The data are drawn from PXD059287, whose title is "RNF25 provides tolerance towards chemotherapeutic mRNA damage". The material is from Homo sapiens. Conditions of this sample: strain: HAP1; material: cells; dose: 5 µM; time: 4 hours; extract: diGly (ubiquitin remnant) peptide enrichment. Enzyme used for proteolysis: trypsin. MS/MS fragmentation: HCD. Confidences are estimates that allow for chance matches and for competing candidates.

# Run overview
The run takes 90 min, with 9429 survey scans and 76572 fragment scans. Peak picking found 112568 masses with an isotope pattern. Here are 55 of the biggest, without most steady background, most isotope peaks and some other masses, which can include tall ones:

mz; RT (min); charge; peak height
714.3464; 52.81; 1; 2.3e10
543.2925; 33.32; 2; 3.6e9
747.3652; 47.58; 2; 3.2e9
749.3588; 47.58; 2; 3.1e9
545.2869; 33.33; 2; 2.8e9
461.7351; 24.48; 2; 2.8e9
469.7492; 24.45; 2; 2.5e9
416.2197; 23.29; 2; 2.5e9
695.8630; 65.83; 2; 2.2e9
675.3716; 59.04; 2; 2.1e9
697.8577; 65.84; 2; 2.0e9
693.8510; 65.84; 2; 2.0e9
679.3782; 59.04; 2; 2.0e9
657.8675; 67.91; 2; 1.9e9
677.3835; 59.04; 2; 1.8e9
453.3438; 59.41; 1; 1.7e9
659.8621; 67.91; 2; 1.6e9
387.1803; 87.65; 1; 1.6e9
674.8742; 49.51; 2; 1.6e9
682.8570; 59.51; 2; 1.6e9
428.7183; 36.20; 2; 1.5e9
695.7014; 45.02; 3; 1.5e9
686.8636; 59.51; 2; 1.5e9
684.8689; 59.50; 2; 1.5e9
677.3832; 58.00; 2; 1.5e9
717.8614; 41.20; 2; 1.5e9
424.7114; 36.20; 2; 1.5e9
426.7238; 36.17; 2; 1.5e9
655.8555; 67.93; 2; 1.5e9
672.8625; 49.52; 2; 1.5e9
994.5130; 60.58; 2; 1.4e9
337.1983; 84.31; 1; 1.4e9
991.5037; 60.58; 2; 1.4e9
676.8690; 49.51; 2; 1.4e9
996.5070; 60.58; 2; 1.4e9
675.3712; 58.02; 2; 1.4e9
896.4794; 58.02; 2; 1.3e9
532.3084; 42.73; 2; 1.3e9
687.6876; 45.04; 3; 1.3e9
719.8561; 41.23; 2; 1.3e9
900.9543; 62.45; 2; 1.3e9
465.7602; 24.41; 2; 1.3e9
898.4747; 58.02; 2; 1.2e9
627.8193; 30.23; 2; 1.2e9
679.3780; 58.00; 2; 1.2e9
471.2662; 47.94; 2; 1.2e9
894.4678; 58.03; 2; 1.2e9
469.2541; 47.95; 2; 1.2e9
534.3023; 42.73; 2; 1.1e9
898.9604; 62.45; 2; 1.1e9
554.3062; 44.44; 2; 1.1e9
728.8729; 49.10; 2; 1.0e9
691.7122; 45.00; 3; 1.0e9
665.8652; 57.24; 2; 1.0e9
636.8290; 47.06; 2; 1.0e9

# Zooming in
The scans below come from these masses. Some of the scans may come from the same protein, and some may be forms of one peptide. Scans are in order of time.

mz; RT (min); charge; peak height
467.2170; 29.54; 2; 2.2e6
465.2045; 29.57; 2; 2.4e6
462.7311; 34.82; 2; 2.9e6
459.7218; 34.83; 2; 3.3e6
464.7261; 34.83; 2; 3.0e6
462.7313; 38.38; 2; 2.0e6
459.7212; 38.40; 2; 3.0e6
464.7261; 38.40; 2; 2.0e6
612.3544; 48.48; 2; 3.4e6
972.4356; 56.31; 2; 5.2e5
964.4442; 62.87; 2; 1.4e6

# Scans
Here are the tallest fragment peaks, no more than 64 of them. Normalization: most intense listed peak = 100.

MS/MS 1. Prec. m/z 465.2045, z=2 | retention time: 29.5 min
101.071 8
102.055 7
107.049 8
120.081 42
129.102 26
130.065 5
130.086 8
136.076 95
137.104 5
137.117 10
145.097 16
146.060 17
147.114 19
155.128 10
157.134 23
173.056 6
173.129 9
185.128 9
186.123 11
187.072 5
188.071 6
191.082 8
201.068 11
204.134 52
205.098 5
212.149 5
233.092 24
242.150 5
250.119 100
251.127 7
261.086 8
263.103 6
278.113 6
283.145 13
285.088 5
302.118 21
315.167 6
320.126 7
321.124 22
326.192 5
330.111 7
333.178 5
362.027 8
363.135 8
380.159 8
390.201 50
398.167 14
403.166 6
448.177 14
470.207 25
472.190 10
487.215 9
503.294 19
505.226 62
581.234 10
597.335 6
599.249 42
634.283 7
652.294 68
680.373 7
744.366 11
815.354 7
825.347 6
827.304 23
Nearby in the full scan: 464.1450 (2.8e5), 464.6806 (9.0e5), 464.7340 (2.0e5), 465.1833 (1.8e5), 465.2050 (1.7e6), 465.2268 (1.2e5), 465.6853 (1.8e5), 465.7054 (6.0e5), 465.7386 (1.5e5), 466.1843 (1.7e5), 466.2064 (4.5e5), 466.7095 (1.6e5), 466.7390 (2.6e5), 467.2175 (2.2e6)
Peptide: NYFDGEGK
ID confidence: 99%
Fragment matches:
101.071 8 unassigned
102.055 7 imm. E
107.049 8 unassigned
120.081 42 imm. F
129.102 26 y1-H2O
130.065 5 unassigned
130.086 8 y1-NH3
136.076 95 imm. Y
137.104 5 unassigned
137.117 10 unassigned
145.097 16 unassigned
146.060 17 unassigned
147.114 19 y1
155.128 10 unassigned
157.134 23 unassigned
173.056 6 internal-DG
173.129 9 unassigned
185.128 9 unassigned
186.123 11 y2-H2O
187.072 5 internal-GE
188.071 6 unassigned
191.082 8 unassigned
201.068 11 unassigned
204.134 52 y2
205.098 5 unassigned
212.149 5 unassigned
233.092 24 unassigned
242.150 5 unassigned
250.119 100 a2
251.127 7 unassigned
261.086 8 b2-NH3
263.103 6 internal-FD
278.113 6 b2
283.145 13 unassigned
285.088 5 unassigned
302.118 21 unassigned
315.167 6 y3-H2O
320.126 7 internal-FDG
321.124 22 unassigned
326.192 5 unassigned
330.111 7 unassigned
333.178 5 y3
362.027 8 unassigned
363.135 8 unassigned
380.159 8 unassigned
390.201 50 y4
398.167 14 unassigned
403.166 6 unassigned
448.177 14 unassigned
470.207 25 unassigned
472.190 10 unassigned
487.215 9 y5-H2O
503.294 19 unassigned
505.226 62 y5
581.234 10 unassigned
597.335 6 unassigned
599.249 42 unassigned
634.283 7 y6-H2O
652.294 68 y6
680.373 7 unassigned
744.366 11 unassigned
815.354 7 y7
825.347 6 unassigned
827.304 23 unassigned

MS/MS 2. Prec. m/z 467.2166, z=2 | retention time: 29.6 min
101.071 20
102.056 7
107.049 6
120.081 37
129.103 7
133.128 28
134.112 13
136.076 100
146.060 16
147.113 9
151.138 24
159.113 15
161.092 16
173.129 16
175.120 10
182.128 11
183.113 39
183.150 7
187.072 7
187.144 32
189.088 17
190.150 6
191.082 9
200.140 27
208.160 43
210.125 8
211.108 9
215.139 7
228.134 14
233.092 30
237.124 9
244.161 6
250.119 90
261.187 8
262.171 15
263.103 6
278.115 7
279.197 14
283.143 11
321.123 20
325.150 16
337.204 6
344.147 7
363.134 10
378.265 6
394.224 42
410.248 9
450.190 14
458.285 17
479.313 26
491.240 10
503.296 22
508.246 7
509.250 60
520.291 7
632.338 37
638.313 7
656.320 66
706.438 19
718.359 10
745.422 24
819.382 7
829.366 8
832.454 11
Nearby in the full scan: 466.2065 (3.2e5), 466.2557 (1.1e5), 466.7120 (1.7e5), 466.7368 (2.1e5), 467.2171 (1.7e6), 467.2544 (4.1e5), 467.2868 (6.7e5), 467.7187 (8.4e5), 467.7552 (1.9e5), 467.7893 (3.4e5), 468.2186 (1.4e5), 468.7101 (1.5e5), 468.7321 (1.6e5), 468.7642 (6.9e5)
Compared with scan 1, the neutral mass is about 4.02 Da heavier. Recurring here: that scan's b2. Moved by the same mass: scan 1's y1 to 151.138, y2 to 208.160, y3 to 337.204, y4 to 394.224, y5 to 509.250.
Peptide: NYFDGEGK(+4)
ID confidence: 99%
Fragment matches:
101.071 20 unassigned
102.056 7 imm. E
107.049 6 unassigned
120.081 37 imm. F
129.103 7 unassigned
133.128 28 y1-H2O
134.112 13 y1-NH3
136.076 100 imm. Y
146.060 16 unassigned
147.113 9 unassigned
151.138 24 y1
159.113 15 unassigned
161.092 16 unassigned
173.129 16 unassigned
175.120 10 unassigned
182.128 11 unassigned
183.113 39 unassigned
183.150 7 unassigned
187.072 7 internal-GE
187.144 32 unassigned
189.088 17 unassigned
190.150 6 y2-H2O
191.082 9 unassigned
200.140 27 unassigned
208.160 43 y2
210.125 8 unassigned
211.108 9 unassigned
215.139 7 unassigned
228.134 14 unassigned
233.092 30 unassigned
237.124 9 unassigned
244.161 6 unassigned
250.119 90 a2
261.187 8 unassigned
262.171 15 unassigned
263.103 6 internal-FD
278.115 7 b2
279.197 14 unassigned
283.143 11 unassigned
321.123 20 unassigned
325.150 16 unassigned
337.204 6 y3
344.147 7 unassigned
363.134 10 unassigned
378.265 6 unassigned
394.224 42 y4
410.248 9 unassigned
450.190 14 unassigned
458.285 17 unassigned
479.313 26 unassigned
491.240 10 y5-H2O
503.296 22 unassigned
508.246 7 unassigned
509.250 60 y5
520.291 7 unassigned
632.338 37 unassigned
638.313 7 y6-H2O
656.320 66 y6
706.438 19 unassigned
718.359 10 unassigned
745.422 24 unassigned
819.382 7 y7
829.366 8 unassigned
832.454 11 unassigned

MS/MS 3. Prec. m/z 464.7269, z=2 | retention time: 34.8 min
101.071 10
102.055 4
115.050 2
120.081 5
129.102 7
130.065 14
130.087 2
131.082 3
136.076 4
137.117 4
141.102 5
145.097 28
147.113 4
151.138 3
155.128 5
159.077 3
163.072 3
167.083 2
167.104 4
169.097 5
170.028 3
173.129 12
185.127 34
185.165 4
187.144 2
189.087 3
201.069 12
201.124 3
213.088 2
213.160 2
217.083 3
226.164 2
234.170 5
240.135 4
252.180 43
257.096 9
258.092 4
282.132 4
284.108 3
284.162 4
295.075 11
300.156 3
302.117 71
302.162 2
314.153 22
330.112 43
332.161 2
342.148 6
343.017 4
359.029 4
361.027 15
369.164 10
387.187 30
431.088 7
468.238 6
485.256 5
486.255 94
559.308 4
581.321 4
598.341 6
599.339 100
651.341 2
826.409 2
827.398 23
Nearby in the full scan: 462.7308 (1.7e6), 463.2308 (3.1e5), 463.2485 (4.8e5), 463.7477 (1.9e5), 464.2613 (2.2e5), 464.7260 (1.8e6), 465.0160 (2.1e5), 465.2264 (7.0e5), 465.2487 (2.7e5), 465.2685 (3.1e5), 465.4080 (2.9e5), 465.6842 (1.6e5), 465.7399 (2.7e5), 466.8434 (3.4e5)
Peptide: TC[+125.0477]IVSDR[+10.0083]
ID confidence: 90%
Fragment matches:
101.071 10 unassigned
102.055 4 unassigned
115.050 2 unassigned
120.081 5 unassigned
129.102 7 unassigned
130.065 14 unassigned
130.087 2 unassigned
131.082 3 unassigned
136.076 4 unassigned
137.117 4 unassigned
141.102 5 unassigned
145.097 28 unassigned
147.113 4 unassigned
151.138 3 unassigned
155.128 5 unassigned
159.077 3 unassigned
163.072 3 unassigned
167.083 2 unassigned
167.104 4 unassigned
169.097 5 unassigned
170.028 3 unassigned
173.129 12 unassigned
185.127 34 y1
185.165 4 internal-IV-CO
187.144 2 unassigned
189.087 3 unassigned
201.069 12 unassigned
201.124 3 unassigned
213.088 2 unassigned
213.160 2 internal-IV
217.083 3 unassigned
226.164 2 unassigned
234.170 5 unassigned
240.135 4 unassigned
252.180 43 unassigned
257.096 9 unassigned
258.092 4 unassigned
282.132 4 unassigned
284.108 3 unassigned
284.162 4 unassigned
295.075 11 unassigned
300.156 3 y2
302.117 71 a2
302.162 2 unassigned
314.153 22 internal-C[+125.0477]I-CO
330.112 43 b2
332.161 2 unassigned
342.148 6 internal-C[+125.0477]I
343.017 4 unassigned
359.029 4 unassigned
361.027 15 unassigned
369.164 10 unassigned
387.187 30 y3
431.088 7 unassigned
468.238 6 unassigned
485.256 5 unassigned
486.255 94 y4
559.308 4 unassigned
581.321 4 unassigned
598.341 6 unassigned
599.339 100 y5
651.341 2 unassigned
826.409 2 unassigned
827.398 23 y6

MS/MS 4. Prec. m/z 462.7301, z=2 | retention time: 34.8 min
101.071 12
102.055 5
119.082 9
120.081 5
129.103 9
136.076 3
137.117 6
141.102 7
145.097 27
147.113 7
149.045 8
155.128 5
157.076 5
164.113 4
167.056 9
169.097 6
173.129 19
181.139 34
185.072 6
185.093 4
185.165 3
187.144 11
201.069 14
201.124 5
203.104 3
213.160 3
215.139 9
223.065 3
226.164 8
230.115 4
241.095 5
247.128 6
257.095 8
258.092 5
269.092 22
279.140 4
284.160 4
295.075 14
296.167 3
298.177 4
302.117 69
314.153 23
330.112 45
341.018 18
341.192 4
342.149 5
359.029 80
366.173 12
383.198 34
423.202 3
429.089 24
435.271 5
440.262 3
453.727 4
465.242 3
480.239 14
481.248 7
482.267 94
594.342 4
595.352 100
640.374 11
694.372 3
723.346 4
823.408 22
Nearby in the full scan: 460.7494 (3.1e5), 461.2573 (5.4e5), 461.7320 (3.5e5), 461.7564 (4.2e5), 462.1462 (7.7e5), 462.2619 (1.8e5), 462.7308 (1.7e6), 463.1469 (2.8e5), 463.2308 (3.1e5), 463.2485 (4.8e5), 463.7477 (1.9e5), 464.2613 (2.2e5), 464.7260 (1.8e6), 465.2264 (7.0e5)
Compared with scan 3, the neutral mass is about 3.99 Da lighter. The peaks in common include scan 3's b2. Shifted by that mass: that scan's y1 to 181.139, y2 to 296.167, y3 to 383.198, y4 to 482.267, y5 to 595.352.
Peptide: TC[+125.0477]IVSDR[+6.0201]
ID confidence: 90%
Fragment matches:
101.071 12 unassigned
102.055 5 unassigned
119.082 9 unassigned
120.081 5 unassigned
129.103 9 unassigned
136.076 3 unassigned
137.117 6 unassigned
141.102 7 unassigned
145.097 27 unassigned
147.113 7 unassigned
149.045 8 unassigned
155.128 5 unassigned
157.076 5 unassigned
164.113 4 y1-NH3
167.056 9 unassigned
169.097 6 unassigned
173.129 19 unassigned
181.139 34 y1
185.072 6 unassigned
185.093 4 unassigned
185.165 3 internal-IV-CO
187.144 11 unassigned
201.069 14 unassigned
201.124 5 unassigned
203.104 3 unassigned
213.160 3 internal-IV
215.139 9 unassigned
223.065 3 unassigned
226.164 8 unassigned
230.115 4 unassigned
241.095 5 unassigned
247.128 6 unassigned
257.095 8 unassigned
258.092 5 unassigned
269.092 22 unassigned
279.140 4 y2-NH3
284.160 4 unassigned
295.075 14 unassigned
296.167 3 y2
298.177 4 y5++
302.117 69 a2
314.153 23 internal-C[+125.0477]I-CO
330.112 45 b2
341.018 18 unassigned
341.192 4 unassigned
342.149 5 internal-C[+125.0477]I
359.029 80 unassigned
366.173 12 y3-NH3
383.198 34 y3
423.202 3 unassigned
429.089 24 unassigned
435.271 5 unassigned
440.262 3 unassigned
453.727 4 precursor-H2O++
465.242 3 y4-NH3
480.239 14 unassigned
481.248 7 unassigned
482.267 94 y4
594.342 4 unassigned
595.352 100 y5
640.374 11 unassigned
694.372 3 unassigned
723.346 4 unassigned
823.408 22 y6

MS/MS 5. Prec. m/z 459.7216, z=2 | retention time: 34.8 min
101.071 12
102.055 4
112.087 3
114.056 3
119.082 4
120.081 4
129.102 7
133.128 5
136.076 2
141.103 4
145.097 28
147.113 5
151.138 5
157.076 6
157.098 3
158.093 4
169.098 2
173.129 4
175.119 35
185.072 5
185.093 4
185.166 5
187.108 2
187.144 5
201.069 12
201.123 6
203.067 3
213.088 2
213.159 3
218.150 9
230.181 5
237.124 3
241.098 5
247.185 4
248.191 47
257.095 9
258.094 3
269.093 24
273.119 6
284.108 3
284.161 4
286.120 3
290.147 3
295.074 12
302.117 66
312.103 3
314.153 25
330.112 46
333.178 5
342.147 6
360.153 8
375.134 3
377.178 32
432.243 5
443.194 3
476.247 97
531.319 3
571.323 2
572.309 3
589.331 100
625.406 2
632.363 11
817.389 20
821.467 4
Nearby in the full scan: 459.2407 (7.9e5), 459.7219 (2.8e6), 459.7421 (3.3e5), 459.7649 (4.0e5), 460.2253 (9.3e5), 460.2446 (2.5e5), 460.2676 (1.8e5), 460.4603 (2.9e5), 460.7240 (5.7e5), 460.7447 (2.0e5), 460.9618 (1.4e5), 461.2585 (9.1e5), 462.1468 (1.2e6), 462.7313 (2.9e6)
Relative to scan 4, this peptide measures about 6.02 Da lighter. The peaks in common include that scan's b2. Shifted by that mass: that scan's y1 to 175.119, y2 to 290.147, y3 to 377.178, y4 to 476.247, y5 to 589.331.
Peptide: TC[+125.0477]IVSDR
ID confidence: 90%
Fragment matches:
101.071 12 unassigned
102.055 4 unassigned
112.087 3 imm. R-NH3
114.056 3 unassigned
119.082 4 unassigned
120.081 4 unassigned
129.102 7 unassigned
133.128 5 unassigned
136.076 2 unassigned
141.103 4 unassigned
145.097 28 unassigned
147.113 5 unassigned
151.138 5 unassigned
157.076 6 unassigned
157.098 3 unassigned
158.093 4 y1-NH3
169.098 2 internal-VS-H2O
173.129 4 unassigned
175.119 35 y1
185.072 5 unassigned
185.093 4 unassigned
185.166 5 internal-IV-CO
187.108 2 internal-VS
187.144 5 unassigned
201.069 12 unassigned
201.123 6 unassigned
203.067 3 internal-SD
213.088 2 unassigned
213.159 3 internal-IV
218.150 9 unassigned
230.181 5 unassigned
237.124 3 unassigned
241.098 5 unassigned
247.185 4 unassigned
248.191 47 unassigned
257.095 9 unassigned
258.094 3 unassigned
269.093 24 unassigned
273.119 6 y2-NH3
284.108 3 unassigned
284.161 4 unassigned
286.120 3 unassigned
290.147 3 y2
295.074 12 unassigned
302.117 66 a2
312.103 3 b2-H2O
314.153 25 internal-C[+125.0477]I-CO
330.112 46 b2
333.178 5 unassigned
342.147 6 internal-C[+125.0477]I
360.153 8 y3-NH3
375.134 3 unassigned
377.178 32 y3
432.243 5 unassigned
443.194 3 b3
476.247 97 y4
531.319 3 unassigned
571.323 2 y5-H2O
572.309 3 y5-NH3
589.331 100 y5
625.406 2 unassigned
632.363 11 unassigned
817.389 20 y6
821.467 4 unassigned

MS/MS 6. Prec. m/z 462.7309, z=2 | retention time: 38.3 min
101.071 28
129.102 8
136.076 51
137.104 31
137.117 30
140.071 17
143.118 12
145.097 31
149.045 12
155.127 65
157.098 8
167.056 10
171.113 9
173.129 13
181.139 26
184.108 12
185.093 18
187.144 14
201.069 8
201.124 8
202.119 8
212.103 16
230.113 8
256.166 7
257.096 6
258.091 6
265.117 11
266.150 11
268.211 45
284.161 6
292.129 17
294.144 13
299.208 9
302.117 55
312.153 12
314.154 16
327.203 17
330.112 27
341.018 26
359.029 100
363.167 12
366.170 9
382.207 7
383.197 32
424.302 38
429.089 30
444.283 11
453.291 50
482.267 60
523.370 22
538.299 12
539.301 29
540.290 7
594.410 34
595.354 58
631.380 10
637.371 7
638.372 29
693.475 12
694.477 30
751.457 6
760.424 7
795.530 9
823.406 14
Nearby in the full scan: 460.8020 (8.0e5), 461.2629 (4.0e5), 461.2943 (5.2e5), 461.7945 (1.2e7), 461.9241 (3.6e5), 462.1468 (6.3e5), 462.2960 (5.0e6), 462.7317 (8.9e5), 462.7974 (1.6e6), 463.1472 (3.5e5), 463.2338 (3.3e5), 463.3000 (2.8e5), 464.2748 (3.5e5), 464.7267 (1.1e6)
The same precursor as scan 4, but 4 min later. The peaks in common include that scan's b2, y1, y3, y4, y5 and y6.
Peptide: TC[+125.0477]IVSDR[+6.0201]
ID confidence: 85%
Fragment matches:
101.071 28 unassigned
129.102 8 unassigned
136.076 51 unassigned
137.104 31 unassigned
137.117 30 unassigned
140.071 17 unassigned
143.118 12 unassigned
145.097 31 unassigned
149.045 12 unassigned
155.127 65 unassigned
157.098 8 unassigned
167.056 10 unassigned
171.113 9 unassigned
173.129 13 unassigned
181.139 26 y1
184.108 12 unassigned
185.093 18 unassigned
187.144 14 unassigned
201.069 8 unassigned
201.124 8 unassigned
202.119 8 unassigned
212.103 16 unassigned
230.113 8 unassigned
256.166 7 unassigned
257.096 6 unassigned
258.091 6 unassigned
265.117 11 unassigned
266.150 11 unassigned
268.211 45 unassigned
284.161 6 unassigned
292.129 17 unassigned
294.144 13 unassigned
299.208 9 unassigned
302.117 55 a2
312.153 12 unassigned
314.154 16 unassigned
327.203 17 unassigned
330.112 27 b2
341.018 26 unassigned
359.029 100 unassigned
363.167 12 unassigned
366.170 9 y3-NH3
382.207 7 unassigned
383.197 32 y3
424.302 38 unassigned
429.089 30 unassigned
444.283 11 unassigned
453.291 50 unassigned
482.267 60 y4
523.370 22 unassigned
538.299 12 unassigned
539.301 29 unassigned
540.290 7 unassigned
594.410 34 unassigned
595.354 58 y5
631.380 10 unassigned
637.371 7 unassigned
638.372 29 unassigned
693.475 12 unassigned
694.477 30 unassigned
751.457 6 unassigned
760.424 7 unassigned
795.530 9 unassigned
823.406 14 y6

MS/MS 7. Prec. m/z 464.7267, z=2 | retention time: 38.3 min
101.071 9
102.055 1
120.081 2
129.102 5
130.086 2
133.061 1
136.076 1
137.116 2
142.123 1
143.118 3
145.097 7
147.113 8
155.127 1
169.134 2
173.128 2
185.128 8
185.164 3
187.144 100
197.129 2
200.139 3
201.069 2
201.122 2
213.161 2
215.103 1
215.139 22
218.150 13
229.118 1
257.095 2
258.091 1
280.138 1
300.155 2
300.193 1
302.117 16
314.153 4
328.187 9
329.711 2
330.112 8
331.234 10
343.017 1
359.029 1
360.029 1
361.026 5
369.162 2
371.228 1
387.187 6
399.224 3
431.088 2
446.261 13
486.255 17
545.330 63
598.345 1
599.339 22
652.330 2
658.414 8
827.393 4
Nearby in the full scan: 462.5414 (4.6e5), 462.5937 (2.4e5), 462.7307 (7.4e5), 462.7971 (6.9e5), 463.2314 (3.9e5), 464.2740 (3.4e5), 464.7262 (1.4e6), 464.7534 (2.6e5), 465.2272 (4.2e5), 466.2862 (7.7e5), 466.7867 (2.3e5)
Same precursor as scan 3, but 4 min later. Shared peaks include that scan's b2, y1, y2, y3, y4, y5 and y6.
Peptide: TC[+125.0477]IVSDR[+10.0083]
ID confidence: 90%
Fragment matches:
101.071 9 unassigned
102.055 1 unassigned
120.081 2 unassigned
129.102 5 unassigned
130.086 2 unassigned
133.061 1 unassigned
136.076 1 unassigned
137.116 2 unassigned
142.123 1 unassigned
143.118 3 unassigned
145.097 7 unassigned
147.113 8 unassigned
155.127 1 unassigned
169.134 2 unassigned
173.128 2 unassigned
185.128 8 y1
185.164 3 unassigned
187.144 100 unassigned
197.129 2 unassigned
200.139 3 unassigned
201.069 2 unassigned
201.122 2 unassigned
213.161 2 unassigned
215.103 1 unassigned
215.139 22 unassigned
218.150 13 unassigned
229.118 1 unassigned
257.095 2 unassigned
258.091 1 unassigned
280.138 1 unassigned
300.155 2 y2
300.193 1 unassigned
302.117 16 a2
314.153 4 unassigned
328.187 9 unassigned
329.711 2 unassigned
330.112 8 b2
331.234 10 unassigned
343.017 1 unassigned
359.029 1 unassigned
360.029 1 unassigned
361.026 5 unassigned
369.162 2 unassigned
371.228 1 unassigned
387.187 6 y3
399.224 3 unassigned
431.088 2 unassigned
446.261 13 unassigned
486.255 17 y4
545.330 63 unassigned
598.345 1 unassigned
599.339 22 y5
652.330 2 unassigned
658.414 8 unassigned
827.393 4 y6

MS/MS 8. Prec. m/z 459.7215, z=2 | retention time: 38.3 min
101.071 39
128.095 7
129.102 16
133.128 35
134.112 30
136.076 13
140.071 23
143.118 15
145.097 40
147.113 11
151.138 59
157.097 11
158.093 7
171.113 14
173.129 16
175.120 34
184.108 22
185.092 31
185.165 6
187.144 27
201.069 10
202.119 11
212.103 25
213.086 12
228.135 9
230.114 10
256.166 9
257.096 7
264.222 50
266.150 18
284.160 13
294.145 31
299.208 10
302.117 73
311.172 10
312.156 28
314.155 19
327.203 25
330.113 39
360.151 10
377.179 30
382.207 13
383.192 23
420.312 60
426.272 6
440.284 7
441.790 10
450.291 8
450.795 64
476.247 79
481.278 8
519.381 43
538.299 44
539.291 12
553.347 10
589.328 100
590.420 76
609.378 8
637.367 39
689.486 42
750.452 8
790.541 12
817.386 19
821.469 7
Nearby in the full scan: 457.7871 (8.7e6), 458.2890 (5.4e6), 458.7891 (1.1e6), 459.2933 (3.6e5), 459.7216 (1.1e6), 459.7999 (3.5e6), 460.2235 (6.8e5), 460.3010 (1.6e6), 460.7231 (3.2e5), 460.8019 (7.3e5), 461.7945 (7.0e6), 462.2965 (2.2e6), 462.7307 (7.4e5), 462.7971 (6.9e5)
Same precursor as scan 5, but 4 min later. Recurring here: scan 5's b2, y1, y3, y4, y5 and y6.
Peptide: TC[+125.0477]IVSDR
ID confidence: 90%
Fragment matches:
101.071 39 unassigned
128.095 7 unassigned
129.102 16 unassigned
133.128 35 unassigned
134.112 30 unassigned
136.076 13 unassigned
140.071 23 unassigned
143.118 15 unassigned
145.097 40 unassigned
147.113 11 unassigned
151.138 59 unassigned
157.097 11 unassigned
158.093 7 y1-NH3
171.113 14 unassigned
173.129 16 unassigned
175.120 34 y1
184.108 22 unassigned
185.092 31 unassigned
185.165 6 unassigned
187.144 27 unassigned
201.069 10 unassigned
202.119 11 unassigned
212.103 25 unassigned
213.086 12 unassigned
228.135 9 unassigned
230.114 10 y4-NH3++
256.166 9 unassigned
257.096 7 unassigned
264.222 50 unassigned
266.150 18 unassigned
284.160 13 unassigned
294.145 31 unassigned
299.208 10 unassigned
302.117 73 a2
311.172 10 unassigned
312.156 28 unassigned
314.155 19 unassigned
327.203 25 unassigned
330.113 39 b2
360.151 10 y3-NH3
377.179 30 y3
382.207 13 unassigned
383.192 23 unassigned
420.312 60 unassigned
426.272 6 unassigned
440.284 7 unassigned
441.790 10 unassigned
450.291 8 unassigned
450.795 64 unassigned
476.247 79 y4
481.278 8 unassigned
519.381 43 unassigned
538.299 44 unassigned
539.291 12 unassigned
553.347 10 unassigned
589.328 100 y5
590.420 76 unassigned
609.378 8 unassigned
637.367 39 unassigned
689.486 42 unassigned
750.452 8 unassigned
790.541 12 unassigned
817.386 19 y6
821.469 7 unassigned

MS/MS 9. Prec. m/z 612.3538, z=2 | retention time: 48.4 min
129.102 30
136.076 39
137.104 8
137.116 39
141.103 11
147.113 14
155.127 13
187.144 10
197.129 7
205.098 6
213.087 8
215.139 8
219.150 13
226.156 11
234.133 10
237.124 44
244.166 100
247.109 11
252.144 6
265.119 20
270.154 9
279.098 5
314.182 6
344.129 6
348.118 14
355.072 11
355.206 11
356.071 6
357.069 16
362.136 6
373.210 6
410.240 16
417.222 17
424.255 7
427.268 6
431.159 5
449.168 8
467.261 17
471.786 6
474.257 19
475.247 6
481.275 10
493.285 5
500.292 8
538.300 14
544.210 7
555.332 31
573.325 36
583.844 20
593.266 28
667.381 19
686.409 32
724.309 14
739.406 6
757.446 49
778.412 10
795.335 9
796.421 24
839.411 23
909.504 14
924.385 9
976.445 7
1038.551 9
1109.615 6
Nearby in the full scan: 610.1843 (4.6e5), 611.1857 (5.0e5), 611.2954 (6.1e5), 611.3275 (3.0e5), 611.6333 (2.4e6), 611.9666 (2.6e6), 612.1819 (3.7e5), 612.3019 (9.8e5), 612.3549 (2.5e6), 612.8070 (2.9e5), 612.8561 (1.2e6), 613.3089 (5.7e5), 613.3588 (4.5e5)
Peptide: (pyro)-QLK(gg)AIVTEPK
ID confidence: 99%
Fragment matches:
129.102 30 y1-H2O
136.076 39 unassigned
137.104 8 unassigned
137.116 39 unassigned
141.103 11 unassigned
147.113 14 y1
155.127 13 unassigned
187.144 10 unassigned
197.129 7 a2
205.098 6 unassigned
213.087 8 unassigned
215.139 8 unassigned
219.150 13 unassigned
226.156 11 y2-H2O
234.133 10 unassigned
237.124 44 unassigned
244.166 100 y2
247.109 11 unassigned
252.144 6 unassigned
265.119 20 unassigned
270.154 9 unassigned
279.098 5 unassigned
314.182 6 unassigned
344.129 6 unassigned
348.118 14 unassigned
355.072 11 unassigned
355.206 11 unassigned
356.071 6 unassigned
357.069 16 unassigned
362.136 6 unassigned
373.210 6 y3
410.240 16 unassigned
417.222 17 unassigned
424.255 7 unassigned
427.268 6 internal-LK(gg)A
431.159 5 unassigned
449.168 8 unassigned
467.261 17 b3
471.786 6 unassigned
474.257 19 y4
475.247 6 unassigned
481.275 10 unassigned
493.285 5 unassigned
500.292 8 y8++
538.300 14 b4
544.210 7 unassigned
555.332 31 unassigned
573.325 36 y5
583.844 20 unassigned
593.266 28 unassigned
667.381 19 unassigned
686.409 32 y6
724.309 14 unassigned
739.406 6 unassigned
757.446 49 y7
778.412 10 unassigned
795.335 9 unassigned
796.421 24 unassigned
839.411 23 unassigned
909.504 14 unassigned
924.385 9 unassigned
976.445 7 unassigned
1038.551 9 unassigned
1109.615 6 unassigned

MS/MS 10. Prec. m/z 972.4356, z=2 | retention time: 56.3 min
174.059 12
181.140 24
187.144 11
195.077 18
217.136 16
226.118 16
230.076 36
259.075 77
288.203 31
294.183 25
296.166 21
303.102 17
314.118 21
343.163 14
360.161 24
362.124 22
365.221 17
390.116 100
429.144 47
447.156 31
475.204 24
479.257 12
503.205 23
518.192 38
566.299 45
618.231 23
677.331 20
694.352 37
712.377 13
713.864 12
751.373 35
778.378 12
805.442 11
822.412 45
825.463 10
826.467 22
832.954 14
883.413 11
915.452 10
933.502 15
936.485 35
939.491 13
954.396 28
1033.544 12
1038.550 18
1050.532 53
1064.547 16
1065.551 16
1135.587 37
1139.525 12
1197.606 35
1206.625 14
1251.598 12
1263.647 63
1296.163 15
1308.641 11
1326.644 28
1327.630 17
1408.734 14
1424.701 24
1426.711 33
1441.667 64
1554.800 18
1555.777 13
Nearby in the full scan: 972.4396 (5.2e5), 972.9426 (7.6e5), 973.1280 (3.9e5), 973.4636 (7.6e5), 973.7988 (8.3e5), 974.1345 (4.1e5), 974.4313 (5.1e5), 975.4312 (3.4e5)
Peptide: (pyro)-QM(ox)MIDEFNK(gg)QSNAFK
ID confidence: 95%
Fragment matches:
174.059 12 unassigned
181.140 24 unassigned
187.144 11 unassigned
195.077 18 b2-CH4SO
217.136 16 unassigned
226.118 16 unassigned
230.076 36 unassigned
259.075 77 b2
288.203 31 unassigned
294.183 25 y2
296.166 21 unassigned
303.102 17 unassigned
314.118 21 unassigned
343.163 14 unassigned
360.161 24 internal-MID
362.124 22 a3
365.221 17 y3
390.116 100 b3
429.144 47 unassigned
447.156 31 unassigned
475.204 24 a4
479.257 12 y4
503.205 23 b4
518.192 38 unassigned
566.299 45 y5
618.231 23 b5
677.331 20 y6-NH3
694.352 37 y6
712.377 13 unassigned
713.864 12 unassigned
751.373 35 unassigned
778.378 12 unassigned
805.442 11 unassigned
822.412 45 unassigned
825.463 10 unassigned
826.467 22 unassigned
832.954 14 unassigned
883.413 11 unassigned
915.452 10 unassigned
933.502 15 unassigned
936.485 35 y7
939.491 13 unassigned
954.396 28 unassigned
1033.544 12 unassigned
1038.550 18 unassigned
1050.532 53 y8
1064.547 16 unassigned
1065.551 16 unassigned
1135.587 37 unassigned
1139.525 12 unassigned
1197.606 35 y9
1206.625 14 unassigned
1251.598 12 unassigned
1263.647 63 unassigned
1296.163 15 unassigned
1308.641 11 y10-H2O
1326.644 28 y10
1327.630 17 unassigned
1408.734 14 unassigned
1424.701 24 unassigned
1426.711 33 unassigned
1441.667 64 y11
1554.800 18 unassigned
1555.777 13 unassigned

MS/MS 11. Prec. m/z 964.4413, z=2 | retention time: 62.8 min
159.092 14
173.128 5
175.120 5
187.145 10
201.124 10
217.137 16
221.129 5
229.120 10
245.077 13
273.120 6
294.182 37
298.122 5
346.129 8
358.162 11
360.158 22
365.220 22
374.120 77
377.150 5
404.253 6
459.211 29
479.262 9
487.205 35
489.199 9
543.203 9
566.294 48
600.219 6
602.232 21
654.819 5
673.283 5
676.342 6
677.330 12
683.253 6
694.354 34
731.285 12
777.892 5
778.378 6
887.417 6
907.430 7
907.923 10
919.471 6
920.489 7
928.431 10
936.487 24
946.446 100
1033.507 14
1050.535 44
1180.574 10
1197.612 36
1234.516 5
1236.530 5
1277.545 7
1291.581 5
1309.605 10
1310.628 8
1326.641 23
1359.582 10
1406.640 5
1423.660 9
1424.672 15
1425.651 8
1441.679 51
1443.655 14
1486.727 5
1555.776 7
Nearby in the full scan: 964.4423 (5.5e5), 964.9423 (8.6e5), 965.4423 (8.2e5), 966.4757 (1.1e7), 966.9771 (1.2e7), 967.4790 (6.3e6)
Against scan 10, this peptide measures about 15.99 Da lighter. Recurring here: that scan's y4, y5, y6, y7, y8, y9, y10 and y11. Moved by the same mass: that scan's b3 to 374.120, b4 to 487.205, b5 to 602.232.
Peptide: (pyro)-QMMIDEFNK(gg)QSNAFK
ID confidence: 99%
Fragment matches:
159.092 14 unassigned
173.128 5 unassigned
175.120 5 unassigned
187.145 10 unassigned
201.124 10 internal-ID-CO
217.137 16 unassigned
221.129 5 unassigned
229.120 10 internal-ID
245.077 13 internal-DE
273.120 6 internal-SNA
294.182 37 y2
298.122 5 unassigned
346.129 8 a3
358.162 11 internal-IDE
360.158 22 internal-MID
365.220 22 y3
374.120 77 b3
377.150 5 unassigned
404.253 6 unassigned
459.211 29 a4
479.262 9 y4
487.205 35 b4
489.199 9 internal-MIDE
543.203 9 unassigned
566.294 48 y5
600.219 6 unassigned
602.232 21 b5
654.819 5 y10-H2O++
673.283 5 b10-NH3++
676.342 6 y6-H2O
677.330 12 y6-NH3
683.253 6 unassigned
694.354 34 y6
731.285 12 unassigned
777.892 5 unassigned
778.378 6 unassigned
887.417 6 unassigned
907.430 7 unassigned
907.923 10 unassigned
919.471 6 y7-NH3
920.489 7 unassigned
928.431 10 unassigned
936.487 24 y7
946.446 100 unassigned
1033.507 14 y8-NH3
1050.535 44 y8
1180.574 10 y9-NH3
1197.612 36 y9
1234.516 5 b9
1236.530 5 unassigned
1277.545 7 unassigned
1291.581 5 unassigned
1309.605 10 unassigned
1310.628 8 unassigned
1326.641 23 y10
1359.582 10 unassigned
1406.640 5 unassigned
1423.660 9 y11-H2O
1424.672 15 y11-H2O iso1
1425.651 8 unassigned
1441.679 51 y11
1443.655 14 unassigned
1486.727 5 unassigned
1555.776 7 unassigned

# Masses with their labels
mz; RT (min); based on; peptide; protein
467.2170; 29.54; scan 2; NYFDGEGK(+4); KIF23
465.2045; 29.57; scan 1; NYFDGEGK; KIF23
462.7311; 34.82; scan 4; TC[+125.0477]IVSDR[+6.0201]; KIF23
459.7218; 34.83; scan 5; TC[+125.0477]IVSDR; KIF23
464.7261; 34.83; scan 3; TC[+125.0477]IVSDR[+10.0083]; KIF23
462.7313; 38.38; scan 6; TC[+125.0477]IVSDR[+6.0201]; KIF23
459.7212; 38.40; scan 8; TC[+125.0477]IVSDR; KIF23
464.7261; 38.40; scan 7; TC[+125.0477]IVSDR[+10.0083]; KIF23
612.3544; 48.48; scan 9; (pyro)-QLK(gg)AIVTEPK; KIF23
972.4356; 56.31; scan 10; (pyro)-QM(ox)MIDEFNK(gg)QSNAFK; KIF23
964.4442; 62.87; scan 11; (pyro)-QMMIDEFNK(gg)QSNAFK; KIF23

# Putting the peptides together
- Scans 1, 2, 3, 4, 5, 6, 7, 8, 9, 10 and 11: 4 peptides of Kinesin-like protein KIF23 (KIF23, Q02241). These scans cover residues 399-406, 509-523, 653-662 and 758-764 of its 960 residues.